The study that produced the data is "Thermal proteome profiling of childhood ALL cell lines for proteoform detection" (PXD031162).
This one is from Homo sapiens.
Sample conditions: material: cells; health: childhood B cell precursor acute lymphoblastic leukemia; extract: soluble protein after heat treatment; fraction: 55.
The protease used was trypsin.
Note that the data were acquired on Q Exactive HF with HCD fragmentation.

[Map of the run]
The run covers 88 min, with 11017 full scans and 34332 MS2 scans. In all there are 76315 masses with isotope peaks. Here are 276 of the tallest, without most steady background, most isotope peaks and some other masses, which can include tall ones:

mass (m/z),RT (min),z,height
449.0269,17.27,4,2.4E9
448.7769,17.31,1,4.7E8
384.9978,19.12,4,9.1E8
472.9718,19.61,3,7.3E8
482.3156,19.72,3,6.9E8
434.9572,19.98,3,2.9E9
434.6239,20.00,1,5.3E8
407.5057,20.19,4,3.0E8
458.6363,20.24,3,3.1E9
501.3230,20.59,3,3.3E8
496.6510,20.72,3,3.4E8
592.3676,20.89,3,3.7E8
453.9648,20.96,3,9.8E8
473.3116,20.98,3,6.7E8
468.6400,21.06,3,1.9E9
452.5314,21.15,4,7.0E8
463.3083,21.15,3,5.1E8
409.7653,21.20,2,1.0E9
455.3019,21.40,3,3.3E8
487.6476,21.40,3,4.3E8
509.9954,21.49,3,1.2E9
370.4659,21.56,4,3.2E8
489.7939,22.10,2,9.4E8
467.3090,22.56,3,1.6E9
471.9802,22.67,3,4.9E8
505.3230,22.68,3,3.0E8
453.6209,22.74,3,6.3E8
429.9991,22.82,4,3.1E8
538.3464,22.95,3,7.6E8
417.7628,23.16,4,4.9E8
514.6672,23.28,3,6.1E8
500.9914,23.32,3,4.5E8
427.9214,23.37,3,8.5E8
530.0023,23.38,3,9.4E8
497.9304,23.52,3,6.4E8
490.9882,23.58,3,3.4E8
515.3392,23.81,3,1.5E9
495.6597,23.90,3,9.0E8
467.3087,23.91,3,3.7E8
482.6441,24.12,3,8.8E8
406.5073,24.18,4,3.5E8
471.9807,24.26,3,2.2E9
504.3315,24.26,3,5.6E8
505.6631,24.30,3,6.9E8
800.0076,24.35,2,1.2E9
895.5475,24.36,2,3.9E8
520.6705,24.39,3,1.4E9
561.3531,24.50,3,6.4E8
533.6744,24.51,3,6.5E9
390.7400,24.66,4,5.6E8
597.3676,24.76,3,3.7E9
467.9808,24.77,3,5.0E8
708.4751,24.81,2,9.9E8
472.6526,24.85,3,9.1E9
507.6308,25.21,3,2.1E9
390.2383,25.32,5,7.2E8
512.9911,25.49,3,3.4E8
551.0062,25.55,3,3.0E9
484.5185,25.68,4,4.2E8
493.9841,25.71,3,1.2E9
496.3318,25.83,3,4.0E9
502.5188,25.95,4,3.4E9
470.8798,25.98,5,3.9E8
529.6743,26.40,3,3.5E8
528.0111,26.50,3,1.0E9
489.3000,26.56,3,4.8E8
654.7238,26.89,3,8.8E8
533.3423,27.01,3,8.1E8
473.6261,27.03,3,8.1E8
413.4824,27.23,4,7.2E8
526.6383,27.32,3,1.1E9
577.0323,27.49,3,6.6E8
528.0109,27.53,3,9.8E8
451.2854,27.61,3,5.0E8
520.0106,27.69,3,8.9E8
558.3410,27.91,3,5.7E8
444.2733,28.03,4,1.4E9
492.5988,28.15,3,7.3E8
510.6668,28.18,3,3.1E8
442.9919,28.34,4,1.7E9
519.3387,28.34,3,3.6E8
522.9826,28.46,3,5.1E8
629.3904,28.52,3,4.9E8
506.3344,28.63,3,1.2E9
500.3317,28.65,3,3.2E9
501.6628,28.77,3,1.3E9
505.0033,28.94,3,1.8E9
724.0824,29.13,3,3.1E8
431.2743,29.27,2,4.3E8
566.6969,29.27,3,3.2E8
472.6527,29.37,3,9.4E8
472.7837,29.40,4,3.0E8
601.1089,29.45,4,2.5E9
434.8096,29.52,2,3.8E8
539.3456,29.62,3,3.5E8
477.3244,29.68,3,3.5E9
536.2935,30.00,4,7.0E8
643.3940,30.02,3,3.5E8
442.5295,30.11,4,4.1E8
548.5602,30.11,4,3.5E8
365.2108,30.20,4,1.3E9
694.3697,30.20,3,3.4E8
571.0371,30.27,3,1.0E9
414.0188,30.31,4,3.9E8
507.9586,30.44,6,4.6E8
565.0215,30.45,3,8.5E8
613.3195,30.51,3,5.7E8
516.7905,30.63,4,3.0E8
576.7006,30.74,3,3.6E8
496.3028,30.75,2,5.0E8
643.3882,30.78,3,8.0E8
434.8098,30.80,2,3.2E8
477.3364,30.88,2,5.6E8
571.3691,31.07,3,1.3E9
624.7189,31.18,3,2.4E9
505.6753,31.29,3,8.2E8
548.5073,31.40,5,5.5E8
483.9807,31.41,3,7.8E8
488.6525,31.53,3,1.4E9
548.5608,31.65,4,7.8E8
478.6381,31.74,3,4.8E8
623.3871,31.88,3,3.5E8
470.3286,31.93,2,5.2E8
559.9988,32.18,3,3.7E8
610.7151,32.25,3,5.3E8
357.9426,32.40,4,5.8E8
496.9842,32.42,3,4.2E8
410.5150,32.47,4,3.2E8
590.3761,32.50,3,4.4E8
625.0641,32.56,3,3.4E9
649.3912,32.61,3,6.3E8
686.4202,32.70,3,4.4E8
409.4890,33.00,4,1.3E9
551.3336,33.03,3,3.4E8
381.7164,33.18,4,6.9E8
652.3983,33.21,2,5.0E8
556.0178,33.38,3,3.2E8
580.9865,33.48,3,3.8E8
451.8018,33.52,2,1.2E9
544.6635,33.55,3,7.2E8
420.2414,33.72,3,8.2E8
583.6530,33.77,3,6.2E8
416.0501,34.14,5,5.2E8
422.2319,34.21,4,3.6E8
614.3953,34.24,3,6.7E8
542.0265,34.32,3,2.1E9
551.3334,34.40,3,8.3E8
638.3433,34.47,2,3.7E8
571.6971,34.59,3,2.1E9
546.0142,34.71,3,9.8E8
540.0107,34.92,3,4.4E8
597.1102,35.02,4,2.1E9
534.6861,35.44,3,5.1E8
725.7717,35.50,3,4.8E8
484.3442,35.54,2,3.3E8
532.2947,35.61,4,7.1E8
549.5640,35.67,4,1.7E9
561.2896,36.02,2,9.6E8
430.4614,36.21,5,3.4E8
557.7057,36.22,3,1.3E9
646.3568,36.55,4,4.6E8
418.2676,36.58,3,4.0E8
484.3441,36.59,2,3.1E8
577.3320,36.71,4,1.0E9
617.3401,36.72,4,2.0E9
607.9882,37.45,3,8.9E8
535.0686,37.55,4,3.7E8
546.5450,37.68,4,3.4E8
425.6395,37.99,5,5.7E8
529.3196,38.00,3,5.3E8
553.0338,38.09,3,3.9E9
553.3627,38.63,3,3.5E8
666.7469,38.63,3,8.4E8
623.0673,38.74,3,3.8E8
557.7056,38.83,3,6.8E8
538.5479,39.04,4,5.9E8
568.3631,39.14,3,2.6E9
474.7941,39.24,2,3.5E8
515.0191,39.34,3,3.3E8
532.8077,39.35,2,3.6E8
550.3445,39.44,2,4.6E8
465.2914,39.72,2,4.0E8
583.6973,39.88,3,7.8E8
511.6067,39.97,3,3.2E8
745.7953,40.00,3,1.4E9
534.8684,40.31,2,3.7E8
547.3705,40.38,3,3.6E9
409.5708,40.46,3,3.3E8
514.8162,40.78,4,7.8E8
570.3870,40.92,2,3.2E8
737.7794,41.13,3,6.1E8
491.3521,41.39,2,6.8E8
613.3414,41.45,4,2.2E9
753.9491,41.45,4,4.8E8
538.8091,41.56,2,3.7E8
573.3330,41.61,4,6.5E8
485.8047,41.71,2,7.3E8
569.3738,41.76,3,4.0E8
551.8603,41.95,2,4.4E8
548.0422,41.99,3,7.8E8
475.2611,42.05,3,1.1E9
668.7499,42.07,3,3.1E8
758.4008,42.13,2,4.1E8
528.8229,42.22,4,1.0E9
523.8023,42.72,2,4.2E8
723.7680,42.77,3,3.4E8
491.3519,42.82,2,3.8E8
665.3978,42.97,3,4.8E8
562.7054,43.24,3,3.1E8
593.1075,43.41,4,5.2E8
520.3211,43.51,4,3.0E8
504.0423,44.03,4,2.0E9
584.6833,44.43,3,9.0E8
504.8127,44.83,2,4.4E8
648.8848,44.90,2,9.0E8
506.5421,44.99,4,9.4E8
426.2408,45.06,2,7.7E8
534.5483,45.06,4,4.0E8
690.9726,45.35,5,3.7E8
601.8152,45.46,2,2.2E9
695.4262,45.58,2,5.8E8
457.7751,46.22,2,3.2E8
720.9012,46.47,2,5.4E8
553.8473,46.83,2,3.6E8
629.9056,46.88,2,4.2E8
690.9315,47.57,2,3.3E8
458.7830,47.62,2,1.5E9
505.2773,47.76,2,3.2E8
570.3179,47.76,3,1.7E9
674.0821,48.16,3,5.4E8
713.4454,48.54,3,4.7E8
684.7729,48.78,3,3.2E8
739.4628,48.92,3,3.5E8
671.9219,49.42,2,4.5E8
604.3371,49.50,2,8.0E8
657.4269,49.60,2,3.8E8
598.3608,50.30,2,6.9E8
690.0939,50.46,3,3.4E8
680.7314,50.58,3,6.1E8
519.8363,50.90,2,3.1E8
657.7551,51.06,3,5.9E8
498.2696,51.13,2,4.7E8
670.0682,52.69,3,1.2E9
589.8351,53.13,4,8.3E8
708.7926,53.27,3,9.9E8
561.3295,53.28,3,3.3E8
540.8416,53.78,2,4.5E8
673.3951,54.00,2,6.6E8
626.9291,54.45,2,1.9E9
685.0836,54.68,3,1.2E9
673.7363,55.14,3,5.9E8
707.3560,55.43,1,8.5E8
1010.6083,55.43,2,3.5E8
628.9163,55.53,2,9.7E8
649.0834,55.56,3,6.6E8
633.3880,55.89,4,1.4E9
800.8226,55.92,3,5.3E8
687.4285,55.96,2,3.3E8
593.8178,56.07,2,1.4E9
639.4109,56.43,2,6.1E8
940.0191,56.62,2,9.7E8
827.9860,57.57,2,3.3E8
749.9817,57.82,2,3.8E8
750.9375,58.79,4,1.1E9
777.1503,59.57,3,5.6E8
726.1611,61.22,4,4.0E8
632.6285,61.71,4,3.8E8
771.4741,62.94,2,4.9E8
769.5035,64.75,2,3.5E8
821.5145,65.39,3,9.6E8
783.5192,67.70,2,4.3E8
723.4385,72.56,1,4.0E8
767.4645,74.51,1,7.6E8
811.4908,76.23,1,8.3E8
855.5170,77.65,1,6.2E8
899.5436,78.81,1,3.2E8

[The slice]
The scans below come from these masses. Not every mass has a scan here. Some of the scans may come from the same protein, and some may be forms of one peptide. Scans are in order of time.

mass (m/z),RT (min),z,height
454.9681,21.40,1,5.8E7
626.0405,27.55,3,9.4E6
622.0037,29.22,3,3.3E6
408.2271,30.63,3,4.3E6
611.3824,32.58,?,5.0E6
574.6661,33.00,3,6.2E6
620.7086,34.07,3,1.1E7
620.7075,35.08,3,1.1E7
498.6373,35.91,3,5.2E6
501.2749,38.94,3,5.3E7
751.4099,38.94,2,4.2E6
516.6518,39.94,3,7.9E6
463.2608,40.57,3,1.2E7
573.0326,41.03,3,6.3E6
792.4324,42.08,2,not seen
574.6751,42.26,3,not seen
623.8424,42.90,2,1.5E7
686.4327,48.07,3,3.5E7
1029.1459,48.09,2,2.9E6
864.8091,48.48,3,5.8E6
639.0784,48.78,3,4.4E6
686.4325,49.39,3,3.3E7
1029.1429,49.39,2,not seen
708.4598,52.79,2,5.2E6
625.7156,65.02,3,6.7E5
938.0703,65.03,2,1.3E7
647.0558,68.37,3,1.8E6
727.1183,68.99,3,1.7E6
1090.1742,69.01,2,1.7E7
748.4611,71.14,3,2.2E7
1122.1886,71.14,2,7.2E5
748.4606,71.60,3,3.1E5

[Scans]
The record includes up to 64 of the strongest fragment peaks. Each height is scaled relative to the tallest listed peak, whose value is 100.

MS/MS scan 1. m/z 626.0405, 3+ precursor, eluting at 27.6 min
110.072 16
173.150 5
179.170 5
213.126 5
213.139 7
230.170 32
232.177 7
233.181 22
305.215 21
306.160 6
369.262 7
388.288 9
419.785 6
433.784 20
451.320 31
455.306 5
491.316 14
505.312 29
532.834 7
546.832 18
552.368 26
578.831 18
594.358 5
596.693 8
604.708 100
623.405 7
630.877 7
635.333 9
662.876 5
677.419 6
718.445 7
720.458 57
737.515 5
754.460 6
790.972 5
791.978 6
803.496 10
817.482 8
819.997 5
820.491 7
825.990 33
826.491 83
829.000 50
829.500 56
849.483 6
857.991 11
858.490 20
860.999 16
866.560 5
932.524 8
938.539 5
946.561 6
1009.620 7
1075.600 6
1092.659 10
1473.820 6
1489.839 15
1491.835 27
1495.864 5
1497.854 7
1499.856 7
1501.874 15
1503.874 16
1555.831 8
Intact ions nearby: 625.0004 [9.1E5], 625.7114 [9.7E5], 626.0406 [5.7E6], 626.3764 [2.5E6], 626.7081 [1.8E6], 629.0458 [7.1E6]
Ion assignments:
* 451.320 = y1 +K(tmtpro)
* 552.368 = y2 +T
* 623.405 = y3 +A
* 720.458 = y4 +P
* 737.515 = b1 +(tmtpro)-K(tmtpro)
* 369.262 = b1(2+)
* 866.560 = b2 +E
* 433.784 = b2(2+)
* 1009.620 = b3 +E(me)
* 505.312 = b3(2+)
* 578.831 = b4(2+) +M(ox)
* 662.876 = b6(2+) +PA
* 803.496 = y5-CH4SO
* 849.483 = y5-H2O
* 1075.600 = y7-CH4SO
* 1092.659 = b4-CH4SO
* 604.708 = precursor-CH4SO(3+)
* 305.215 = whole tag
Top candidate: (tmtpro)-K(tmtpro)EE(me)M(ox)PATK(tmtpro)
Est. probability: 90%
Source protein: Nuclear pore complex protein Nup153 (NUP153, P49790)

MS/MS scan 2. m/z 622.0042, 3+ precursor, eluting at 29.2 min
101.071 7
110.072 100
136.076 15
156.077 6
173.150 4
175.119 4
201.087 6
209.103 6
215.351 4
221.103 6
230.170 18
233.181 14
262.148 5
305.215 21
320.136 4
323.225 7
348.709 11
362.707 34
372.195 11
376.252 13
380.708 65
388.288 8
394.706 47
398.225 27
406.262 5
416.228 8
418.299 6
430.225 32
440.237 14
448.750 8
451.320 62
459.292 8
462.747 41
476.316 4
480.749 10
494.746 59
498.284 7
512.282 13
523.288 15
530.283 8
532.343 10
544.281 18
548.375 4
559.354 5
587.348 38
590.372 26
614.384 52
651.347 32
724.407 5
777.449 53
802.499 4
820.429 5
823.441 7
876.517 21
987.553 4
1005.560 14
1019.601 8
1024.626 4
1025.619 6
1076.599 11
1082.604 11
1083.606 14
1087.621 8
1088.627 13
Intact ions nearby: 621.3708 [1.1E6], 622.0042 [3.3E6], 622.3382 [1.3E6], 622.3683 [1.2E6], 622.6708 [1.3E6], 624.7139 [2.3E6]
Ion assignments:
* 451.320 = y1 +K(tmtpro)
* 614.384 = y2 +Y
* 777.449 = y3 +Y
* 876.517 = y4 +V
* 1005.560 = y5 +E
* 1076.599 = y6 +A
* 376.252 = b1 +(tmtpro)-A
* 523.288 = b2 +M(ox)
* 651.347 = b3 +Q
* 394.706 = b4(2+) +H
* 430.225 = b5(2+) +A
* 494.746 = b6(2+) +E
* 544.281 = b7(2+) +V
* 987.553 = y5-H2O
* 530.283 = y6-NH3(2+)
* 459.292 = b2-CH4SO
* 587.348 = b3-CH4SO
* 724.407 = b4-CH4SO
* 201.087 = int. AE
* 209.103 = int. HA
* 101.071 = Imm-Q
* 110.072 = Imm-H
* 136.076 = Imm-Y
* 305.215 = whole tag
Top candidate: (tmtpro)-AM(ox)QHAEVYYK(tmtpro)
Est. probability: 99%
Source protein: Protein PBDC1 (PBDC1, Q9BVG4)

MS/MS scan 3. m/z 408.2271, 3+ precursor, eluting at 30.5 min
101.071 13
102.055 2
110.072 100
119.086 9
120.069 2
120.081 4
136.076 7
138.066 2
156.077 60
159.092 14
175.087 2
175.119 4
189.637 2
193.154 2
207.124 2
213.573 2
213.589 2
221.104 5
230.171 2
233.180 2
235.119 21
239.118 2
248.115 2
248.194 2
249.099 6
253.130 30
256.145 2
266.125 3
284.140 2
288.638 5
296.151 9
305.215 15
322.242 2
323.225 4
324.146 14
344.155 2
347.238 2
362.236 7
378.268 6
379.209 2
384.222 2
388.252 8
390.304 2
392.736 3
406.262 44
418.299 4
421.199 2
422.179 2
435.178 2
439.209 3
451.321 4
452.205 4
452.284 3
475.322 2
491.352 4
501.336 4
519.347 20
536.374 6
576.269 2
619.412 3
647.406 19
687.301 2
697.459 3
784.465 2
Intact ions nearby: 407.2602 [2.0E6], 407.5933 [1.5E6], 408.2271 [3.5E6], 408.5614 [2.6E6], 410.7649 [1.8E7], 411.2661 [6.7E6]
Ion assignments:
* 156.077 = y1 +H
* 253.130 = y2 +P
* 439.209 = y3 +W
* 576.269 = y4 +H
* 288.638 = y4(2+)
* 406.262 = b1 +(tmtpro)-T
* 519.347 = b2 +L
* 647.406 = b3 +Q
* 784.465 = b4 +H
* 392.736 = b4(2+)
* 138.066 = y1-H2O
* 235.119 = y2-H2O
* 421.199 = y3-H2O
* 687.301 = y5-NH3
* 344.155 = y5-NH3(2+)
* 501.336 = b2-H2O
* 384.222 = b4-NH3(2+)
* 378.268 = a1
* 491.352 = a2
* 619.412 = a3
* 256.145 = int. WP-CO
* 266.125 = int. QH
* 284.140 = int. WP
* 296.151 = int. HW-CO
* 324.146 = int. HW
* 379.209 = int. LQH
* 452.205 = int. QHW
* 101.071 = Imm-Q
* 110.072 = Imm-H
* 159.092 = Imm-W
* 305.215 = whole tag
Top candidate: (tmtpro)-TLQHWPH
Est. probability: 99%
Source protein: Protein DENND6A (DENND6A, Q8IWF6) (or a close relative)

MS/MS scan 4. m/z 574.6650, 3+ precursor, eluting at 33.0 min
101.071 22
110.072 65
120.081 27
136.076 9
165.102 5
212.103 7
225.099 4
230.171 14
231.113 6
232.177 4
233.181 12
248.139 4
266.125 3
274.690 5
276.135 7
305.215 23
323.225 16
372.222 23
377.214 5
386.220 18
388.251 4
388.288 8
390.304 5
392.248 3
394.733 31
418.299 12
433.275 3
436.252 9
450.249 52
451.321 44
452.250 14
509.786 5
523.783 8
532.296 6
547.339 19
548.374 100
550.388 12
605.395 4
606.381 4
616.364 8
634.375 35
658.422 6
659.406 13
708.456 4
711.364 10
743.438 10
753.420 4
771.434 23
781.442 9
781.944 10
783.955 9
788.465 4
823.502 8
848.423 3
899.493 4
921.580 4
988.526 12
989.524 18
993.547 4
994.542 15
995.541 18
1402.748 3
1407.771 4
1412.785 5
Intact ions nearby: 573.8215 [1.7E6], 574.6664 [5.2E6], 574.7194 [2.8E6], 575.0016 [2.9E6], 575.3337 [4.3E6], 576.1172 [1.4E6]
Ion assignments:
* 451.321 = y1 +K(tmtpro)
* 548.374 = y2 +P
* 274.690 = y2(2+)
* 823.502 = y4 +FQ
* 418.299 = b1 +(tmtpro)-I
* 547.339 = b2 +E
* 634.375 = b3 +S
* 771.434 = b4 +H
* 386.220 = b4(2+)
* 899.493 = b5 +Q
* 450.249 = b5(2+)
* 523.783 = b6(2+) +F
* 658.422 = y3-H2O
* 659.406 = y3-NH3
* 616.364 = b3-H2O
* 753.420 = b4-H2O
* 377.214 = b4-H2O(2+)
* 390.304 = a1
* 606.381 = a3
* 743.438 = a4
* 225.099 = int. SH
* 248.139 = int. QF-CO
* 266.125 = int. HQ
* 276.135 = int. QF
* 101.071 = Imm-Q
* 110.072 = Imm-H
* 120.081 = Imm-F
* 305.215 = whole tag
Top candidate: (tmtpro)-IESHQFQPK(tmtpro)
Est. probability: 99%
Source protein: F-actin-capping protein subunit alpha-1 (CAPZA1, P52907)

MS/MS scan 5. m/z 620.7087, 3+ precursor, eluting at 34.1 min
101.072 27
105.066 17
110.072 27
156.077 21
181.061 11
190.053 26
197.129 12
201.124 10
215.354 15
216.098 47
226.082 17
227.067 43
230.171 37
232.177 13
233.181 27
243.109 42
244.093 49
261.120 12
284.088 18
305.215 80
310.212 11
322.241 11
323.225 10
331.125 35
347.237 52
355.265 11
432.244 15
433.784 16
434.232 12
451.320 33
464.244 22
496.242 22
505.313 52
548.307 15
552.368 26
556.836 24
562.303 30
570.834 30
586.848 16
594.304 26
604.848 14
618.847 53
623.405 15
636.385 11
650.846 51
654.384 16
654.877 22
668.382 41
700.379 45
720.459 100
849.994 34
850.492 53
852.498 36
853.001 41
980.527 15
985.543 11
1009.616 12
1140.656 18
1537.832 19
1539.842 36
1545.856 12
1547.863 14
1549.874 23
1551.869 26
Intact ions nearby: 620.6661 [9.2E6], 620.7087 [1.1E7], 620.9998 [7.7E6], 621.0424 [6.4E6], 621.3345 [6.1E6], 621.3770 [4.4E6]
Relative to scan 1, this peptide measures about 16.00 Da lighter. Shared peaks include scan 1's b2(2+), b3, b3(2+), y1, y2, y3 and y4. Moved by the same mass, divided by the ion's charge: that scan's b4(2+) to 570.834, b6(2+) to 654.877.
Ion assignments:
* 451.320 = y1 +K(tmtpro)
* 552.368 = y2 +T
* 623.405 = y3 +A
* 720.459 = y4 +P
* 562.303 = y7(2+) +EE(me)M
* 433.784 = b2(2+) +(tmtpro)-K(tmtpro)E
* 1009.616 = b3 +E(me)
* 505.313 = b3(2+)
* 1140.656 = b4 +M
* 570.834 = b4(2+)
* 654.877 = b6(2+) +PA
* 305.215 = whole tag
Top candidate: (tmtpro)-K(tmtpro)EE(me)MPATK(tmtpro)
Est. probability: 70%
Alternative assignments: (tmtpro)-K(tmtpro)E(me)EMPATK(tmtpro) (20%)
Same sequence; the site is what is uncertain.
Source protein: Nuclear pore complex protein Nup153 (NUP153, P49790)

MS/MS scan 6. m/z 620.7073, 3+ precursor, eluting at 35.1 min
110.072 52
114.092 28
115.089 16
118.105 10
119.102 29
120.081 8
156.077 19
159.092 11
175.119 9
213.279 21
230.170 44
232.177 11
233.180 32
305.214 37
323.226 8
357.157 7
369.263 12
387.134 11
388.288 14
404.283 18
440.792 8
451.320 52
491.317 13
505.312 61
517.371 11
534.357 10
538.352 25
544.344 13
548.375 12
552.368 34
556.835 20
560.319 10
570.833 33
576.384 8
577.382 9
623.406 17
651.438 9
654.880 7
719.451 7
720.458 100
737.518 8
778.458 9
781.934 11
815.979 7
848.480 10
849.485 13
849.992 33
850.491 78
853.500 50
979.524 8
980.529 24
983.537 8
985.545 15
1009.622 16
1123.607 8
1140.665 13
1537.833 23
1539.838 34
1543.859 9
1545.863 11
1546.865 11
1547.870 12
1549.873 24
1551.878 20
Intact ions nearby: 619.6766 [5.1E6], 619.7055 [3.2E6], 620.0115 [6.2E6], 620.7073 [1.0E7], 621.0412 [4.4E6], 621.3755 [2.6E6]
Against scan 1, this peptide measures about 16.00 Da lighter. The peaks in common include scan 1's b1, b1(2+), b3, b3(2+), y1, y2, y3 and y4. Shifted by that mass, divided by the ion's charge: scan 1's b4(2+) to 570.833, b6(2+) to 654.880.
Ion assignments:
* 451.320 = y1 +K(tmtpro)
* 552.368 = y2 +T
* 623.406 = y3 +A
* 720.458 = y4 +P
* 1123.607 = y7 +E(me)EM
* 737.518 = b1 +(tmtpro)-K(tmtpro)
* 369.263 = b1(2+)
* 440.792 = b2(2+) +E(me)
* 1009.622 = b3 +E
* 505.312 = b3(2+)
* 1140.665 = b4 +M
* 570.833 = b4(2+)
* 654.880 = b6(2+) +PA
* 534.357 = y2-H2O
* 305.214 = whole tag
Top candidate: (tmtpro)-K(tmtpro)E(me)EMPATK(tmtpro)
Est. probability: 90%
Source protein: Nuclear pore complex protein Nup153 (NUP153, P49790)

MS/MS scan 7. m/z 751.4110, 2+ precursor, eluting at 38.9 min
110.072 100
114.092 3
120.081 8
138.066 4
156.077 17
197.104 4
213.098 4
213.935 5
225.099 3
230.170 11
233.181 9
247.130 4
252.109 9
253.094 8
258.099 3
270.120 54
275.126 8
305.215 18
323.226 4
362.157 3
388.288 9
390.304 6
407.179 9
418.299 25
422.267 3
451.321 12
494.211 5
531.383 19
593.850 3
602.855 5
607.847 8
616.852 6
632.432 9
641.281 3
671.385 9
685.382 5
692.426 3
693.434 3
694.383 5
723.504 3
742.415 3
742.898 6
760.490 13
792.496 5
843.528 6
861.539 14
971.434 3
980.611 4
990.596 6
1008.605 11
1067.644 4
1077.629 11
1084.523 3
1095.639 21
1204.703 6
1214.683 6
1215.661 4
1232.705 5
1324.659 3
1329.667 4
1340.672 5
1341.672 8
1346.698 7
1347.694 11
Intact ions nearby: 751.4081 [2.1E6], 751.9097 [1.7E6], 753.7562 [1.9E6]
Ion assignments:
* 270.120 = y2 +HN
* 407.179 = y3 +H
* 494.211 = y4 +S
* 641.281 = y5 +F
* 971.434 = y8 +TQT
* 1084.523 = y9 +I
* 418.299 = b1 +(tmtpro)-L
* 531.383 = b2 +I
* 632.432 = b3 +T
* 760.490 = b4 +Q
* 861.539 = b5 +T
* 1008.605 = b6 +F
* 1095.639 = b7 +S
* 1232.705 = b8 +H
* 616.852 = b8(2+)
* 685.382 = b9(2+) +H
* 252.109 = y2-H2O
* 253.094 = y2-NH3
* 843.528 = b5-H2O
* 990.596 = b6-H2O
* 1077.629 = b7-H2O
* 1214.683 = b8-H2O
* 1215.661 = b8-NH3
* 607.847 = b8-H2O(2+)
* 390.304 = a1
* 980.611 = a6
* 1067.644 = a7
* 1204.703 = a8
* 742.898 = precursor-NH3(2+)
* 197.104 = int. SH-CO
* 225.099 = int. SH
* 247.130 = int. HH-CO
* 275.126 = int. HH
* 362.157 = int. SHH
* 110.072 = Imm-H
* 120.081 = Imm-F
* 305.215 = whole tag
Top candidate: (tmtpro)-LITQTFSHHN
Est. probability: 99%
Source protein: Nuclear migration protein nudC (NUDC, Q9Y266)

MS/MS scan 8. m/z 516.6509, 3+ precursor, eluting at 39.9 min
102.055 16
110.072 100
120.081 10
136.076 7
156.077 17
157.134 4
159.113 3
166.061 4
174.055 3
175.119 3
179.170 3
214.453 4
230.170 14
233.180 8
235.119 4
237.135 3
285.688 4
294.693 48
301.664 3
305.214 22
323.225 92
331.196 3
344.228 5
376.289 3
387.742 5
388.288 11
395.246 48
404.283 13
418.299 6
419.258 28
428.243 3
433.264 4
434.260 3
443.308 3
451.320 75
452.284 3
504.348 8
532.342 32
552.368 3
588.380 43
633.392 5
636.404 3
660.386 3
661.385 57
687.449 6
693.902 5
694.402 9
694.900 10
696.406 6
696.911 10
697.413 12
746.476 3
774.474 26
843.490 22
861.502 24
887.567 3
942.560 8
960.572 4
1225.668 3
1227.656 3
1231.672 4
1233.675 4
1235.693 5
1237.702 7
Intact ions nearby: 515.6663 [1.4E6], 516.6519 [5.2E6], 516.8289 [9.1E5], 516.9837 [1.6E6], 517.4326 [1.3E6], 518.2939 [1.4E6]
Ion assignments:
* 451.320 = y1 +K(tmtpro)
* 588.380 = y2 +H
* 294.693 = y2(2+)
* 687.449 = y3 +V
* 344.228 = y3(2+)
* 387.742 = y4(2+) +S
* 887.567 = y5 +I
* 419.258 = b1 +(tmtpro)-N
* 532.342 = b2 +I
* 661.385 = b3 +E
* 774.474 = b4 +I
* 861.502 = b5 +S
* 960.572 = b6 +V
* 843.490 = b5-H2O
* 942.560 = b6-H2O
* 504.348 = a2
* 633.392 = a3
* 746.476 = a4
* 237.135 = int. VH
* 102.055 = Imm-E
* 110.072 = Imm-H
* 305.214 = whole tag
Top candidate: (tmtpro)-NIEISVHK(tmtpro)
Est. probability: 99%
Source protein: Retinoblastoma-associated protein (RB1, P06400)

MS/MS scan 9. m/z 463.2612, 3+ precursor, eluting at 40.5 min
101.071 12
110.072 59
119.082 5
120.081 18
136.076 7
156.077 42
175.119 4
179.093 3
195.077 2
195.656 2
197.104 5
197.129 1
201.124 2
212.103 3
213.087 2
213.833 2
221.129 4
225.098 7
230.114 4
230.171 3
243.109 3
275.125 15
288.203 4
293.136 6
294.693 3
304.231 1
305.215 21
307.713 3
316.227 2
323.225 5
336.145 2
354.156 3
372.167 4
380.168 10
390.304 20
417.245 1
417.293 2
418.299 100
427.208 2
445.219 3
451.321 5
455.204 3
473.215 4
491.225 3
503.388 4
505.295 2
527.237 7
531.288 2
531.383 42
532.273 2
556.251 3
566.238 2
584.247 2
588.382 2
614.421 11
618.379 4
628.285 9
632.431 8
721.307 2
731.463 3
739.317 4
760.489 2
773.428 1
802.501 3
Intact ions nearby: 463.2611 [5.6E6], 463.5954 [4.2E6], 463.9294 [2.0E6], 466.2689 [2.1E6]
Compared with scan 7, the neutral mass is about 114.05 Da lighter. The peaks in common include scan 7's b1, b2, b3 and b4. Shifted by that mass: scan 7's y2 to 156.077 (y1 here), y3 to 293.136 (y2 here), y4 to 380.168 (y3 here), y5 to 527.237 (y4 here).
Ion assignments:
* 156.077 = y1 +H
* 293.136 = y2 +H
* 380.168 = y3 +S
* 527.237 = y4 +F
* 628.285 = y5 +T
* 418.299 = b1 +(tmtpro)-L
* 531.383 = b2 +I
* 632.431 = b3 +T
* 760.489 = b4 +Q
* 275.125 = y2-H2O
* 739.317 = y6-NH3
* 614.421 = b3-H2O
* 390.304 = a1
* 503.388 = a2
* 197.104 = int. SH-CO
* 212.103 = int. TQ-H2O
* 225.098 = int. SH
* 230.114 = int. TQ
* 354.156 = int. FSH-H2O
* 372.167 = int. FSH
* 473.215 = int. TFSH
* 101.071 = Imm-Q
* 110.072 = Imm-H
* 120.081 = Imm-F
* 305.215 = whole tag
Top candidate: (tmtpro)-LITQTFSHH
Est. probability: 99%
Source protein: Nuclear migration protein nudC (NUDC, Q9Y266)

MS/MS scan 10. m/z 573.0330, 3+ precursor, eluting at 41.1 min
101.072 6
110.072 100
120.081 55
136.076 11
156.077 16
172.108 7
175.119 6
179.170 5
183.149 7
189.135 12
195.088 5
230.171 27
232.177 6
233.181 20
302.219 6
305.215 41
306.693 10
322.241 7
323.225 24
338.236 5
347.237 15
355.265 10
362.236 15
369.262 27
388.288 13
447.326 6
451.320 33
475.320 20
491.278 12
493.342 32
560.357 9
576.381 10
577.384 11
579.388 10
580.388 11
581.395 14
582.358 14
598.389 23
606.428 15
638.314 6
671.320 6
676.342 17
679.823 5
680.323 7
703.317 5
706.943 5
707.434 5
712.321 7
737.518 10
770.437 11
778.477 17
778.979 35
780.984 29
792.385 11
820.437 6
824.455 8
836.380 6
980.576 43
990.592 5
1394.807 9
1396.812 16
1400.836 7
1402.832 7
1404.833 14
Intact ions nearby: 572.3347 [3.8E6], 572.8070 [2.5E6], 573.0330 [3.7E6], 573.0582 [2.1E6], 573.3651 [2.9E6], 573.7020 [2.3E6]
Ion assignments:
* 451.320 = y1 +K(tmtpro)
* 598.389 = y2 +F
* 770.437 = y4 +GD
* 980.576 = y6 +PI
* 737.518 = b1 +(tmtpro)-K(tmtpro)
* 369.262 = b1(2+)
* 560.357 = b5(2+)
* 120.081 = Imm-F
* 305.215 = whole tag
Top candidate: (tmtpro)-K(tmtpro)PIGDFK(tmtpro)
Est. probability: 90%
Source protein: Nuclear pore complex protein Nup153 (NUP153, P49790)

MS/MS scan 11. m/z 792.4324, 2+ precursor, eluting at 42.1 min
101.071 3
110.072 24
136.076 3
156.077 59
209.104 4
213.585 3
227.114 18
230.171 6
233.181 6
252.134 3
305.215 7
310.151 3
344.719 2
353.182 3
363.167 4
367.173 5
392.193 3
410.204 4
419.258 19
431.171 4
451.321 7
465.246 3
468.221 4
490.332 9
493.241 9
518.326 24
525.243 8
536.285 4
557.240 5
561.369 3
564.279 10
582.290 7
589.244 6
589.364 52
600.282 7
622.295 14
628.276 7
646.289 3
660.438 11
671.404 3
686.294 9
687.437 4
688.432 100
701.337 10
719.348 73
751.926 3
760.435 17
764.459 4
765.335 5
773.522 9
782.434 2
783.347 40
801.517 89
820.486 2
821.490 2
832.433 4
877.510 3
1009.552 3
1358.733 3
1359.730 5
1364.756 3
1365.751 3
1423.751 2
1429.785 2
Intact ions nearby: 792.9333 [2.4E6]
Ion assignments:
* 156.077 = y1 +H
* 227.114 = y2 +A
* 431.171 = y4 +GM(ox)
* 589.244 = y6 +GT
* 686.294 = y7 +P
* 783.347 = y8 +P
* 419.258 = b1 +(tmtpro)-N
* 518.326 = b2 +V
* 589.364 = b3 +A
* 688.432 = b4 +V
* 801.517 = b5 +I
* 209.104 = y2-H2O
* 310.151 = y3-CH4SO
* 367.173 = y4-CH4SO
* 468.221 = y5-CH4SO
* 525.243 = y6-CH4SO
* 622.295 = y7-CH4SO
* 719.348 = y8-CH4SO
* 765.335 = y8-H2O
* 832.433 = y9-CH4SO
* 671.404 = b4-NH3
* 490.332 = a2
* 561.369 = a3
* 660.438 = a4
* 773.522 = a5
* 760.435 = precursor-CH4SO(2+)
* 252.134 = int. PPG
* 353.182 = int. PPGT
* 410.204 = int. PPGTG
* 557.240 = int. PPGTGM(ox)
* 110.072 = Imm-H
* 305.215 = whole tag
Top candidate: (tmtpro)-NVAVIPPGTGM(ox)AH
Est. probability: 99%
Source protein: Iron-responsive element-binding protein 2 (IREB2, P48200)

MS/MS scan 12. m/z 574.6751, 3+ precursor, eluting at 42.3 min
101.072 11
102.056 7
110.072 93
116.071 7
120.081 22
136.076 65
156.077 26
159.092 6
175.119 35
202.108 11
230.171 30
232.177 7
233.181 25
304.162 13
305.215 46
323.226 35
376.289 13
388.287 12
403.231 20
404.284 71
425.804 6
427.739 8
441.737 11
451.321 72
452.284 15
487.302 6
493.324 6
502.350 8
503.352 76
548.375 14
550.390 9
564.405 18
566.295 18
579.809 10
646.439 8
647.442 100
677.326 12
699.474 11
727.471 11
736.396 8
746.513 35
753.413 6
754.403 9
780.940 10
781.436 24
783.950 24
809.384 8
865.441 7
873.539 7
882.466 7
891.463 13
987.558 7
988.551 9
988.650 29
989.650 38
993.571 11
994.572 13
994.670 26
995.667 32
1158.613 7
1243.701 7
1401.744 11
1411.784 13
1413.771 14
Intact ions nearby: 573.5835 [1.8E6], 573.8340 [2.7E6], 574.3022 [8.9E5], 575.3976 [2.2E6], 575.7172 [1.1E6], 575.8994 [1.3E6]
Ion assignments:
* 451.321 = y1 +K(tmtpro)
* 564.405 = y2 +L
* 727.471 = y3 +Y
* 882.466 = b4
* 441.737 = b4(2+)
* 1158.613 = b6 +IY
* 579.809 = b6(2+)
* 1243.701 = y7-H2O
* 736.396 = b3-NH3
* 865.441 = b4-NH3
* 102.056 = Imm-E
* 136.076 = Imm-Y
* 305.215 = whole tag
Top candidate: (tmtpro)-RYEEIYLK(tmtpro)
Est. probability: 99%
Source protein: Retinoblastoma-associated protein (RB1, P06400)

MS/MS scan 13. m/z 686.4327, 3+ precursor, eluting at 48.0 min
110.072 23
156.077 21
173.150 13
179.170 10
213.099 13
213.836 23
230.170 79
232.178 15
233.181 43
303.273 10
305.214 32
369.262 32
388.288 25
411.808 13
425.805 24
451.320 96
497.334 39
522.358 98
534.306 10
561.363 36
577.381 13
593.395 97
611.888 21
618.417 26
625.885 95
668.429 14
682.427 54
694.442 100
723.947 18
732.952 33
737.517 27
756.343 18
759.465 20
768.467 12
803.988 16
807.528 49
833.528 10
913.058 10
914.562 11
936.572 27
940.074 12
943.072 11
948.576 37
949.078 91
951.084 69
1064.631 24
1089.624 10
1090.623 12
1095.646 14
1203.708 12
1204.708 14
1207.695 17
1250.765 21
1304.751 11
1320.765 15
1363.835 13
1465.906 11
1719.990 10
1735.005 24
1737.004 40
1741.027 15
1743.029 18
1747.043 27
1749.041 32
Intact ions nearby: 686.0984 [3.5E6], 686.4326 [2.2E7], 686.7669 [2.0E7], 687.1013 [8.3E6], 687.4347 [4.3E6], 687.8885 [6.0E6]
Ion assignments:
* 451.320 = y1 +K(tmtpro)
* 522.358 = y2 +A
* 593.395 = y3 +A
* 694.442 = y4 +T
* 807.528 = y5 +L
* 936.572 = y6 +E
* 1064.631 = y7 +Q
* 1207.695 = y8 +E(me)
* 1320.765 = y9 +I
* 737.517 = b1 +(tmtpro)-K(tmtpro)
* 369.262 = b1(2+)
* 425.805 = b2(2+) +I
* 497.334 = b3(2+) +E(me)
* 561.363 = b4(2+) +Q
* 1250.765 = b5 +E
* 625.885 = b5(2+)
* 1363.835 = b6 +L
* 682.427 = b6(2+)
* 732.952 = b7(2+) +T
* 768.467 = b8(2+) +A
* 803.988 = b9(2+) +A
* 723.947 = b7-H2O(2+)
* 759.465 = b8-H2O(2+)
* 305.214 = whole tag
Top candidate: (tmtpro)-K(tmtpro)IE(me)QELTAAK(tmtpro)
Est. probability: 90%
Source protein: Charged multivesicular body protein 4b (CHMP4B, Q9H444)

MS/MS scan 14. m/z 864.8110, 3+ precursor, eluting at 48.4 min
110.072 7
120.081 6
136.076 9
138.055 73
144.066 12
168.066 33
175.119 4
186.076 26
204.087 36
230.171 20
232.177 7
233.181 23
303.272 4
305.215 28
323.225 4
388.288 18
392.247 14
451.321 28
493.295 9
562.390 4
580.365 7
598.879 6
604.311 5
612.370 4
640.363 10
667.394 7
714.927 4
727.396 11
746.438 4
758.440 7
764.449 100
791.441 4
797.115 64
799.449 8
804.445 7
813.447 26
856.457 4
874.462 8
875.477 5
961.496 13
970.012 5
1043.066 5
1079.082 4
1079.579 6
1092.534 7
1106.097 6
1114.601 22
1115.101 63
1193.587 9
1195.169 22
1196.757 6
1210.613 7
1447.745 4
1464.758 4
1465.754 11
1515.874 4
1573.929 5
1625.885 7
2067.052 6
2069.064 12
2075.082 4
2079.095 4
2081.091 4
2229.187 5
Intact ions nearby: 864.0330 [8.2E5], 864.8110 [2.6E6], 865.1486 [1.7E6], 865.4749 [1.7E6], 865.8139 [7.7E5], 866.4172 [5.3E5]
Ion assignments:
* 451.321 = y1 +K(tmtpro)
* 580.365 = y2 +E
* 667.394 = y3 +S
* 764.449 = y4 +P
* 1196.757 = y5 +K(tmtpro)
* 598.879 = y5(2+)
* 714.927 = y7(2+) +MT
* 1515.874 = y8 +S
* 758.440 = y8(2+)
* 392.247 = b1 +(tmtpro)-S
* 493.295 = b2 +T
* 640.363 = b3 +F
* 727.396 = b4 +S
* 874.462 = b5 +F
* 961.496 = b6 +S
* 1092.534 = b7 +M
* 1193.587 = b8 +T
* 1625.885 = b9 +K(tmtpro)
* 813.447 = b9(2+)
* 970.012 = b12(2+) +PSE
* 746.438 = y4-H2O
* 856.457 = b5-H2O
* 804.445 = b9-H2O(2+)
* 612.370 = a3
* 138.055 = ox HexNAc fragment
* 144.066 = ox HexNAc fragment
* 168.066 = ox HexNAc-2H2O
* 186.076 = ox HexNAc-H2O
* 204.087 = ox HexNAc
* 797.115 = Y0(3+)
* 1195.169 = Y0(2+)
* 120.081 = Imm-F
* 305.215 = whole tag
Top candidate: (tmtpro)-STFSFSMTK(tmtpro)PSEK(tmtpro) plus O-linked sugar of composition HexNAc1 (+203.079 Da), site not determined
Est. probability: 90%
Source protein: Nuclear pore complex protein Nup153 (NUP153, P49790)

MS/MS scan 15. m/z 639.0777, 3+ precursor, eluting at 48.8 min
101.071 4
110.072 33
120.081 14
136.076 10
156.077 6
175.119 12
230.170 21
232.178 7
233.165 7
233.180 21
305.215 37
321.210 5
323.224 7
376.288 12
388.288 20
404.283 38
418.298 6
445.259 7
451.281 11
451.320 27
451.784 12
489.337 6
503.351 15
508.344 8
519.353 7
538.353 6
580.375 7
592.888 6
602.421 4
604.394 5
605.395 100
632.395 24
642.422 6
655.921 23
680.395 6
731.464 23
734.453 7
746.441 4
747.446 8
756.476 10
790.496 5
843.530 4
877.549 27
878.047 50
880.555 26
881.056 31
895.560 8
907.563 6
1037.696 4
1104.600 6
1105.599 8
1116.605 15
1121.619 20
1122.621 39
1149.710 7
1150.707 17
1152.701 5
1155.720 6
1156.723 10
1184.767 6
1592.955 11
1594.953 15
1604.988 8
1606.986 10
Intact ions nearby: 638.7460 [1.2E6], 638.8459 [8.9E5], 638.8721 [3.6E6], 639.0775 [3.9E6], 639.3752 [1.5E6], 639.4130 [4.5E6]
Ion assignments:
* 451.320 = y1 +K(tmtpro)
* 508.344 = y2 +G
* 605.395 = y3 +P
* 1037.696 = y4 +K(tmtpro)
* 519.353 = y4(2+)
* 1184.767 = y5 +F
* 592.888 = y5(2+)
* 642.422 = y6(2+) +V
* 756.476 = y8(2+) +VE
* 404.283 = b1 +(tmtpro)-V
* 503.351 = b2 +V
* 632.395 = b3 +E
* 731.464 = b4 +V
* 655.921 = b6(2+) +FK(tmtpro)
* 376.288 = a1
* 604.394 = a3
* 734.453 = int. FK(tmtpro)PG
* 120.081 = Imm-F
* 305.215 = whole tag
Top candidate: (tmtpro)-VVEVFK(tmtpro)PGK(tmtpro)
Est. probability: 99%
Source protein: S-adenosylmethionine decarboxylase proenzyme (AMD1, P17707)

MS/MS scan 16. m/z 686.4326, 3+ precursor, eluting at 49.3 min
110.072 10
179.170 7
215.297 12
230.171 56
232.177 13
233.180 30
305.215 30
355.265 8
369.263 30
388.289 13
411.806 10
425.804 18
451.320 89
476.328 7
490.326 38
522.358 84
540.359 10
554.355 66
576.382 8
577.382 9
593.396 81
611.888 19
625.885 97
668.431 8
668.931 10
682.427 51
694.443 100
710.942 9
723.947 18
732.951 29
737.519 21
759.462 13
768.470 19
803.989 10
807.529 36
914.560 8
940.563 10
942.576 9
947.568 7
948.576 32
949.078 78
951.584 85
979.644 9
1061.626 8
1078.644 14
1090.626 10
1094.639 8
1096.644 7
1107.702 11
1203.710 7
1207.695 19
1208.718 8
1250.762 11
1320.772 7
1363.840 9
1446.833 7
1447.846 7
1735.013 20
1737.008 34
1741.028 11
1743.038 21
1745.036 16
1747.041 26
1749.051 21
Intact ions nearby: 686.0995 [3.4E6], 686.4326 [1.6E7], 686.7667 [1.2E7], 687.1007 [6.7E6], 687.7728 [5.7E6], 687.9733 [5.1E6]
The same precursor as scan 13. A modification may sit on another residue here, which would move the fragments between the two sites. Shared peaks include that scan's b9(2+), y1, y2, y3, y4, y5, y8 and y9.
Ion assignments:
* 451.320 = y1 +K(tmtpro)
* 522.358 = y2 +A
* 593.396 = y3 +A
* 694.443 = y4 +T
* 807.529 = y5 +L
* 1078.644 = y7 +QE(me)
* 1207.695 = y8 +E
* 1320.772 = y9 +I
* 737.519 = b1 +(tmtpro)-K(tmtpro)
* 369.263 = b1(2+)
* 425.804 = b2(2+) +I
* 979.644 = b3 +E
* 490.326 = b3(2+)
* 1107.702 = b4 +Q
* 554.355 = b4(2+)
* 1250.762 = b5 +E(me)
* 625.885 = b5(2+)
* 1363.840 = b6 +L
* 682.427 = b6(2+)
* 732.951 = b7(2+) +T
* 768.470 = b8(2+) +A
* 803.989 = b9(2+) +A
* 1061.626 = y7-NH3
* 723.947 = b7-H2O(2+)
* 759.462 = b8-H2O(2+)
* 305.215 = whole tag
Top candidate: (tmtpro)-K(tmtpro)IEQE(me)LTAAK(tmtpro)
Est. probability: 90%
Source protein: Charged multivesicular body protein 4b (CHMP4B, Q9H444)

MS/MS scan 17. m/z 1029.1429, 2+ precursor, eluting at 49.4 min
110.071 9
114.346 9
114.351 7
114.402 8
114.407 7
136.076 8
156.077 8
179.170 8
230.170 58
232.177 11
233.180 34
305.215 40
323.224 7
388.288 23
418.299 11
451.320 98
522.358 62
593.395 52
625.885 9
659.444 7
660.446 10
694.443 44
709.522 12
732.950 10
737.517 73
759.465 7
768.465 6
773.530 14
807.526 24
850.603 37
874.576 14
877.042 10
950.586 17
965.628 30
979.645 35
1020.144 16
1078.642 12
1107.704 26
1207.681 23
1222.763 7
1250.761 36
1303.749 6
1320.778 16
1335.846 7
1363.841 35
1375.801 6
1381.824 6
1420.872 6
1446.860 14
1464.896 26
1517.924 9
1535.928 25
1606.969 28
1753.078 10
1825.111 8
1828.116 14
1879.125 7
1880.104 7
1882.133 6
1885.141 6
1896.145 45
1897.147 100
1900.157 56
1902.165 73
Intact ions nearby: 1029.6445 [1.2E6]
The same neutral mass as scan 16, in a different charge state and at about the same time. Recurring here: that scan's y1, y2, y3, y4, y5, y7, y8 and y9.
Ion assignments:
* 451.320 = y1 +K(tmtpro)
* 522.358 = y2 +A
* 593.395 = y3 +A
* 694.443 = y4 +T
* 807.526 = y5 +L
* 950.586 = y6 +E(me)
* 1078.642 = y7 +Q
* 1207.681 = y8 +E
* 1320.778 = y9 +I
* 737.517 = b1 +(tmtpro)-K(tmtpro)
* 850.603 = b2 +I
* 979.645 = b3 +E
* 1107.704 = b4 +Q
* 1250.761 = b5 +E(me)
* 625.885 = b5(2+)
* 1363.841 = b6 +L
* 1464.896 = b7 +T
* 732.950 = b7(2+)
* 1535.928 = b8 +A
* 768.465 = b8(2+)
* 1606.969 = b9 +A
* 1303.749 = y9-NH3
* 1517.924 = b8-H2O
* 759.465 = b8-H2O(2+)
* 709.522 = a1
* 1222.763 = a5
* 1335.846 = a6
* 1020.144 = precursor-H2O(2+)
* 305.215 = whole tag
Top candidate: (tmtpro)-K(tmtpro)IEQE(me)LTAAK(tmtpro)
Est. probability: 90%
Source protein: Charged multivesicular body protein 4b (CHMP4B, Q9H444)

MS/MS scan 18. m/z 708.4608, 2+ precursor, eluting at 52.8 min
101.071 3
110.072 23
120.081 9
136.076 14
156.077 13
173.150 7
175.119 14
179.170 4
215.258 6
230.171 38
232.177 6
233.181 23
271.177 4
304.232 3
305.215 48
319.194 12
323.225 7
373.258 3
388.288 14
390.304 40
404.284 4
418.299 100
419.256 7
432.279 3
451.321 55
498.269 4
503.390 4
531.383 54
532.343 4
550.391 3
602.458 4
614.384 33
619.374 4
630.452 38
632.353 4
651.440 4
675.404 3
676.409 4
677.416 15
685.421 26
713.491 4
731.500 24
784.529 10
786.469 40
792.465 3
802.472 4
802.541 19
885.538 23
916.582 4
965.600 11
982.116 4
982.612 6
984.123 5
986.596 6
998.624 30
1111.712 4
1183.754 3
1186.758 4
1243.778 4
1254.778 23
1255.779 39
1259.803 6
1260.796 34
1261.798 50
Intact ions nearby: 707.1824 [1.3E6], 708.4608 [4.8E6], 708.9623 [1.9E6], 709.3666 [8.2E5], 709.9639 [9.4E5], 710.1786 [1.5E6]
Ion assignments:
* 451.321 = y1 +K(tmtpro)
* 614.384 = y2 +Y
* 685.421 = y3 +A
* 786.469 = y4 +T
* 885.538 = y5 +V
* 998.624 = y6 +I
* 418.299 = b1 +(tmtpro)-I
* 531.383 = b2 +I
* 630.452 = b3 +V
* 731.500 = b4 +T
* 802.541 = b5 +A
* 965.600 = b6 +Y
* 713.491 = b4-H2O
* 784.529 = b5-H2O
* 390.304 = a1
* 503.390 = a2
* 602.458 = a3
* 136.076 = Imm-Y
* 305.215 = whole tag
Top candidate: (tmtpro)-IIVTAYK(tmtpro)
Est. probability: 99%
Source protein: Retinoblastoma-associated protein (RB1, P06400)

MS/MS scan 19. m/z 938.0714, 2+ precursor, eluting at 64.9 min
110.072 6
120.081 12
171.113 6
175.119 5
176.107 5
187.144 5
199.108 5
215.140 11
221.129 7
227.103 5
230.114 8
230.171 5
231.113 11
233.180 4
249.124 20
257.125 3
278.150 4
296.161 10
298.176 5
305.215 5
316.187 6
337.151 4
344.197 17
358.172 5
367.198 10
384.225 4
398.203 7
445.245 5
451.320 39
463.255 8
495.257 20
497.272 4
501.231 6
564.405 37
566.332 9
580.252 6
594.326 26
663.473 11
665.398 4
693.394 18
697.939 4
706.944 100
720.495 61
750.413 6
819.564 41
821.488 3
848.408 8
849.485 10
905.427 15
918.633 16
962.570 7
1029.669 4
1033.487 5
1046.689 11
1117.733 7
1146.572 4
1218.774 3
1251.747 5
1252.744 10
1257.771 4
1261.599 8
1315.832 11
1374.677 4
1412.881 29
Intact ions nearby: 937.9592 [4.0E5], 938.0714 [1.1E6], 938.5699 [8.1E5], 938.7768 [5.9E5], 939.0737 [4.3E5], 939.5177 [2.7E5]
Ion assignments:
* 451.320 = y1 +K(tmtpro)
* 564.405 = y2 +L
* 663.473 = y3 +V
* 720.495 = y4 +G
* 819.564 = y5 +V
* 918.633 = y6 +V
* 1046.689 = y7 +Q
* 1117.733 = y8 +A
* 1218.774 = y9 +T
* 1315.832 = y10 +P
* 1412.881 = y11 +P
* 706.944 = y11(2+)
* 249.124 = b2 +FT
* 463.255 = b4 +IT
* 1029.669 = y7-NH3
* 697.939 = y11-H2O(2+)
* 231.113 = b2-H2O
* 344.197 = b3-H2O
* 445.245 = b4-H2O
* 221.129 = a2
* 171.113 = int. TP-CO
* 187.144 = int. TI-CO
* 199.108 = int. TP
* 215.140 = int. TI
* 278.150 = int. TPP-H2O
* 296.161 = int. TPP
* 298.176 = int. TIT-H2O
* 316.187 = int. TIT
* 367.198 = int. PPTA
* 384.225 = int. QVVG
* 398.203 = int. PTAQ
* 495.257 = int. PPTAQ
* 497.272 = int. PTAQV
* 594.326 = int. PPTAQV
* 120.081 = Imm-F
* 305.215 = whole tag
Top candidate: FTITPPTAQVVGVLK(tmtpro)
Est. probability: 99%
Source protein: F-actin-capping protein subunit alpha-1 (CAPZA1, P52907)

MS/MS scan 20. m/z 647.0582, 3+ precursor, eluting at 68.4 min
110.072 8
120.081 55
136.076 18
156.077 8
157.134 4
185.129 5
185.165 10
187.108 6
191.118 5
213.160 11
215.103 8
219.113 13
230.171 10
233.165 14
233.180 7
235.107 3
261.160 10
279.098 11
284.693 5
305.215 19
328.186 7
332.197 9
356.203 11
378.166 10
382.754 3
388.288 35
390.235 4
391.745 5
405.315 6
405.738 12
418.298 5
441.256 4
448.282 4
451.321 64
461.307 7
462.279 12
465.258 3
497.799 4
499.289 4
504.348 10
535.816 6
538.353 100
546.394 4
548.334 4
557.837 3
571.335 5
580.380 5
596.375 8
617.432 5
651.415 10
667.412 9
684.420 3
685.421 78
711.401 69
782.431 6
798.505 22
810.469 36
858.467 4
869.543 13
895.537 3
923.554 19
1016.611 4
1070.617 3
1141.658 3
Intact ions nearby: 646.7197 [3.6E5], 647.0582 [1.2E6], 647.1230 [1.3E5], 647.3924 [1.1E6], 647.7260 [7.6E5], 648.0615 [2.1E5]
Ion assignments:
* 451.321 = y1 +K(tmtpro)
* 538.353 = y2 +S
* 685.421 = y3 +F
* 798.505 = y4 +L
* 869.543 = y5 +A
* 1016.611 = y6 +F
* 596.375 = b2 +K(tmtpro)Y
* 711.401 = b3 +D
* 356.203 = b3(2+)
* 810.469 = b4 +V
* 405.738 = b4(2+)
* 923.554 = b5 +L
* 462.279 = b5(2+)
* 1070.617 = b6 +F
* 535.816 = b6(2+)
* 1141.658 = b7 +A
* 571.335 = b7(2+)
* 667.412 = y3-H2O
* 405.315 = a1
* 157.134 = int. AL-CO
* 185.129 = int. AL
* 185.165 = int. VL-CO
* 187.108 = int. DV-CO
* 191.118 = int. FA-CO
* 213.160 = int. VL
* 215.103 = int. DV
* 219.113 = int. FA
* 233.165 = int. LF-CO
* 235.107 = int. FS
* 261.160 = int. LF
* 279.098 = int. YD
* 328.186 = int. DVL
* 332.197 = int. LFA
* 378.166 = int. YDV
* 120.081 = Imm-F
* 136.076 = Imm-Y
* 305.215 = whole tag
Top candidate: K(tmtpro)YDVLFALFSK(tmtpro)
Est. probability: 90%
Alternative assignments: (tmtpro)-KYDVLFALFSK(tmtpro) (10%)
Same sequence; the site is what is uncertain.
Source protein: Retinoblastoma-associated protein (RB1, P06400)

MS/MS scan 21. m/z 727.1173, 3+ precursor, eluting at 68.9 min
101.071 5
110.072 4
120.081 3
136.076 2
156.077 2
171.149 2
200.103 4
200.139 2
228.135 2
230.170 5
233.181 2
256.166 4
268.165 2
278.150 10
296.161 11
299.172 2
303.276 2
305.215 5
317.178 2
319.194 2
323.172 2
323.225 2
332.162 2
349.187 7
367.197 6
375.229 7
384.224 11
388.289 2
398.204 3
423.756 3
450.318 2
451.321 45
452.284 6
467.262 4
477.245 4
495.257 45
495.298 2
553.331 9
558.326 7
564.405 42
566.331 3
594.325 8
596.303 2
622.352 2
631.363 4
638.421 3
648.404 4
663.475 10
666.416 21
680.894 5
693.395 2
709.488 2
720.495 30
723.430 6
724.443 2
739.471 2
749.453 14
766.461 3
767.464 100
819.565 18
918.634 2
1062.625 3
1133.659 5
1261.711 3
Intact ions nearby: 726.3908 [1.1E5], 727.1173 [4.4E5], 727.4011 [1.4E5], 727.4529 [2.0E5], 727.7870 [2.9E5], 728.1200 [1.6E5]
Relative to scan 19, this peptide measures about 304.20 Da heavier. Recurring here: scan 19's y1, y2, y3, y4, y5 and y6. Moved by the same mass: that scan's b2 to 553.331, b4 to 767.464.
Ion assignments:
* 451.321 = y1 +K(tmtpro)
* 564.405 = y2 +L
* 663.475 = y3 +V
* 720.495 = y4 +G
* 819.565 = y5 +V
* 918.634 = y6 +V
* 452.284 = b1 +(tmtpro)-F
* 553.331 = b2 +T
* 666.416 = b3 +I
* 767.464 = b4 +T
* 1062.625 = b7 +PPT
* 1133.659 = b8 +A
* 1261.711 = b9 +Q
* 648.404 = b3-H2O
* 749.453 = b4-H2O
* 638.421 = a3
* 739.471 = a4
* 200.103 = int. AQ
* 200.139 = int. QV-CO
* 228.135 = int. QV
* 256.166 = int. VVG
* 278.150 = int. TPP-H2O
* 296.161 = int. TPP
* 299.172 = int. AQV
* 367.197 = int. PPTA
* 384.224 = int. QVVG
* 398.204 = int. PTAQ
* 495.257 = int. PPTAQ
* 594.325 = int. PPTAQV
* 101.071 = Imm-Q
* 120.081 = Imm-F
* 305.215 = whole tag
Top candidate: (tmtpro)-FTITPPTAQVVGVLK(tmtpro)
Est. probability: 99%
Source protein: F-actin-capping protein subunit alpha-1 (CAPZA1, P52907)

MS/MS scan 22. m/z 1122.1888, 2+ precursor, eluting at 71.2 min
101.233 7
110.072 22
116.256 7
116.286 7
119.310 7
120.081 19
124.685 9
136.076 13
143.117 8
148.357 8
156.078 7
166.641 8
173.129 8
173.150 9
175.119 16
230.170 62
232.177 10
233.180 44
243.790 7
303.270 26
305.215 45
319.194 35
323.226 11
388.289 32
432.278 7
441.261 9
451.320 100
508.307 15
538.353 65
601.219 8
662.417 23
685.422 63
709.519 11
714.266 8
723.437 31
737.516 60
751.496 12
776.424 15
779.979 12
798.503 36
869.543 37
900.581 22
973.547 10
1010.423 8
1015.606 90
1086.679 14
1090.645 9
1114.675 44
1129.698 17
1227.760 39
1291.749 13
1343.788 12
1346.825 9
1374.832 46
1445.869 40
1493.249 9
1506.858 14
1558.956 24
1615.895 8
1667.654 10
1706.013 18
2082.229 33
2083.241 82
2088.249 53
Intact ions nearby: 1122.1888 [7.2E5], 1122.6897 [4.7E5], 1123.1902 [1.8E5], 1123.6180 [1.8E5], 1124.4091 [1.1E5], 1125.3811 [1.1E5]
Relative to scan 20, this peptide measures about 304.21 Da heavier. Shared peaks include that scan's y1, y2, y3, y4 and y5. Shifted by that mass: that scan's b2 to 900.581, b3 to 1015.606, b4 to 1114.675, b5 to 1227.760, b6 to 1374.832.
Ion assignments:
* 451.320 = y1 +K(tmtpro)
* 538.353 = y2 +S
* 685.422 = y3 +F
* 798.503 = y4 +L
* 869.543 = y5 +A
* 1129.698 = y7 +LF
* 1343.788 = y9 +DV
* 1506.858 = y10 +Y
* 737.516 = b1 +(tmtpro)-K(tmtpro)
* 900.581 = b2 +Y
* 1015.606 = b3 +D
* 1114.675 = b4 +V
* 1227.760 = b5 +L
* 1374.832 = b6 +F
* 1445.869 = b7 +A
* 723.437 = b7(2+)
* 1558.956 = b8 +L
* 779.979 = b8(2+)
* 1706.013 = b9 +F
* 709.519 = a1
* 1086.679 = a4
* 120.081 = Imm-F
* 136.076 = Imm-Y
* 305.215 = whole tag
Top candidate: (tmtpro)-K(tmtpro)YDVLFALFSK(tmtpro)
Est. probability: 99%
Source protein: Retinoblastoma-associated protein (RB1, P06400)

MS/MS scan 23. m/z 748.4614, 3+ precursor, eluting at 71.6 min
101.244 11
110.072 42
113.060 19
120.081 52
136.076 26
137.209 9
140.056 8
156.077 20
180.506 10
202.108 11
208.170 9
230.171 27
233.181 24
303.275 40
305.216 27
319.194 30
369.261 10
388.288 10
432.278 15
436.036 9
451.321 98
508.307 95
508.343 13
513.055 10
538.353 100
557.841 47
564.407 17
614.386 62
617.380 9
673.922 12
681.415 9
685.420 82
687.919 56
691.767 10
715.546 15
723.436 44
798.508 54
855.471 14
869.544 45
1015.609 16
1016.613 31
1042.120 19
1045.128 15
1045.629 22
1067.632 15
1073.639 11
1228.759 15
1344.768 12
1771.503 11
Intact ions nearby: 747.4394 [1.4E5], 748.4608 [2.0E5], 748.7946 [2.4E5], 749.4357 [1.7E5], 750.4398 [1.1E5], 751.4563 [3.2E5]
The same neutral mass as scan 22, at another charge and at about the same time. The peaks in common include that scan's b3, b7(2+), y1, y2, y3, y4 and y5.
Ion assignments:
* 451.321 = y1 +K(tmtpro)
* 538.353 = y2 +S
* 685.420 = y3 +F
* 798.508 = y4 +L
* 869.544 = y5 +A
* 1016.613 = y6 +F
* 1228.759 = y8 +VL
* 369.261 = b1(2+) +(tmtpro)-K(tmtpro)
* 1015.609 = b3 +YD
* 508.307 = b3(2+)
* 557.841 = b4(2+) +V
* 614.386 = b5(2+) +L
* 687.919 = b6(2+) +F
* 723.436 = b7(2+) +A
* 120.081 = Imm-F
* 136.076 = Imm-Y
* 305.216 = whole tag
Top candidate: (tmtpro)-K(tmtpro)YDVLFALFSK(tmtpro)
Est. probability: 99%
Source protein: Retinoblastoma-associated protein (RB1, P06400)

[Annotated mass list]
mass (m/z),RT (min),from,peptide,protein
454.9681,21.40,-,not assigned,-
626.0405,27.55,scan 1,(tmtpro)-K(tmtpro)EE(me)M(ox)PATK(tmtpro),NUP153
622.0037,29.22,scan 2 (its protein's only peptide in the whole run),(tmtpro)-AM(ox)QHAEVYYK(tmtpro),PBDC1 (rests on one peptide)
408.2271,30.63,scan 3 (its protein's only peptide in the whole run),(tmtpro)-TLQHWPH,DENND6A (or a close relative) (rests on one peptide)
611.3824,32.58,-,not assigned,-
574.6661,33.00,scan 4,(tmtpro)-IESHQFQPK(tmtpro),CAPZA1
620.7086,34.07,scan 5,(tmtpro)-K(tmtpro)EE(me)MPATK(tmtpro) (site uncertain),NUP153
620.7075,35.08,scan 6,(tmtpro)-K(tmtpro)E(me)EMPATK(tmtpro),NUP153
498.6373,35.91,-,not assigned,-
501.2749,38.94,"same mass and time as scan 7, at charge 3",(tmtpro)-LITQTFSHHN,NUDC
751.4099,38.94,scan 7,(tmtpro)-LITQTFSHHN,NUDC
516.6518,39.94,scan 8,(tmtpro)-NIEISVHK(tmtpro),RB1
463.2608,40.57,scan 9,(tmtpro)-LITQTFSHH,NUDC
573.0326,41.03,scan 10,(tmtpro)-K(tmtpro)PIGDFK(tmtpro),NUP153
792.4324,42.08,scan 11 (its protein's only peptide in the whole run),(tmtpro)-NVAVIPPGTGM(ox)AH,IREB2 (rests on one peptide)
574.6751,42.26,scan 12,(tmtpro)-RYEEIYLK(tmtpro),RB1
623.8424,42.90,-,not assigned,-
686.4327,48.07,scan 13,(tmtpro)-K(tmtpro)IE(me)QELTAAK(tmtpro),CHMP4B
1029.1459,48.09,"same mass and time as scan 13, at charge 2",(tmtpro)-K(tmtpro)IE(me)QELTAAK(tmtpro),CHMP4B
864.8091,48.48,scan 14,"(tmtpro)-STFSFSMTK(tmtpro)PSEK(tmtpro) plus O-linked sugar of composition HexNAc1 (+203.079 Da), site not determined",NUP153
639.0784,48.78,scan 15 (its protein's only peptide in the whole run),(tmtpro)-VVEVFK(tmtpro)PGK(tmtpro),AMD1 (rests on one peptide)
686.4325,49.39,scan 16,(tmtpro)-K(tmtpro)IEQE(me)LTAAK(tmtpro),CHMP4B
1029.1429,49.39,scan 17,(tmtpro)-K(tmtpro)IEQE(me)LTAAK(tmtpro),CHMP4B
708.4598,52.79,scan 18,(tmtpro)-IIVTAYK(tmtpro),RB1
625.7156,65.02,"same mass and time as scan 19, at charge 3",FTITPPTAQVVGVLK(tmtpro),CAPZA1
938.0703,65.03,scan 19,FTITPPTAQVVGVLK(tmtpro),CAPZA1
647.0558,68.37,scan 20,K(tmtpro)YDVLFALFSK(tmtpro) (site uncertain),RB1
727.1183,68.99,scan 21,(tmtpro)-FTITPPTAQVVGVLK(tmtpro),CAPZA1
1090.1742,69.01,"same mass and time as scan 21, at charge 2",(tmtpro)-FTITPPTAQVVGVLK(tmtpro),CAPZA1
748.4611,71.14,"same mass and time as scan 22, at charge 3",(tmtpro)-K(tmtpro)YDVLFALFSK(tmtpro),RB1
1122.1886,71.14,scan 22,(tmtpro)-K(tmtpro)YDVLFALFSK(tmtpro),RB1
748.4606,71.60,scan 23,(tmtpro)-K(tmtpro)YDVLFALFSK(tmtpro),RB1

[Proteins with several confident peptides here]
- Scans 1, 5, 6, 10 and 14: 3 peptides of Nuclear pore complex protein Nup153 (NUP153, P49790). These scans cover residues 954-960, 1072-1079 and 1149-1161 of its 1475 residues.
- Scans 4, 19 and 21: 2 peptides of F-actin-capping protein subunit alpha-1 (CAPZA1, P52907). These scans cover residues 158-166 and 179-193 of its 286 residues.
- Scans 7 and 9: 2 peptides of Nuclear migration protein nudC (NUDC, Q9Y266). These scans cover residues 54-63 of its 331 residues.
- Scans 8, 12, 18, 20, 22 and 23: 4 peptides of Retinoblastoma-associated protein (RB1, P06400). These scans cover residues 123-130, 154-164, 320-327 and 723-729 of its 928 residues.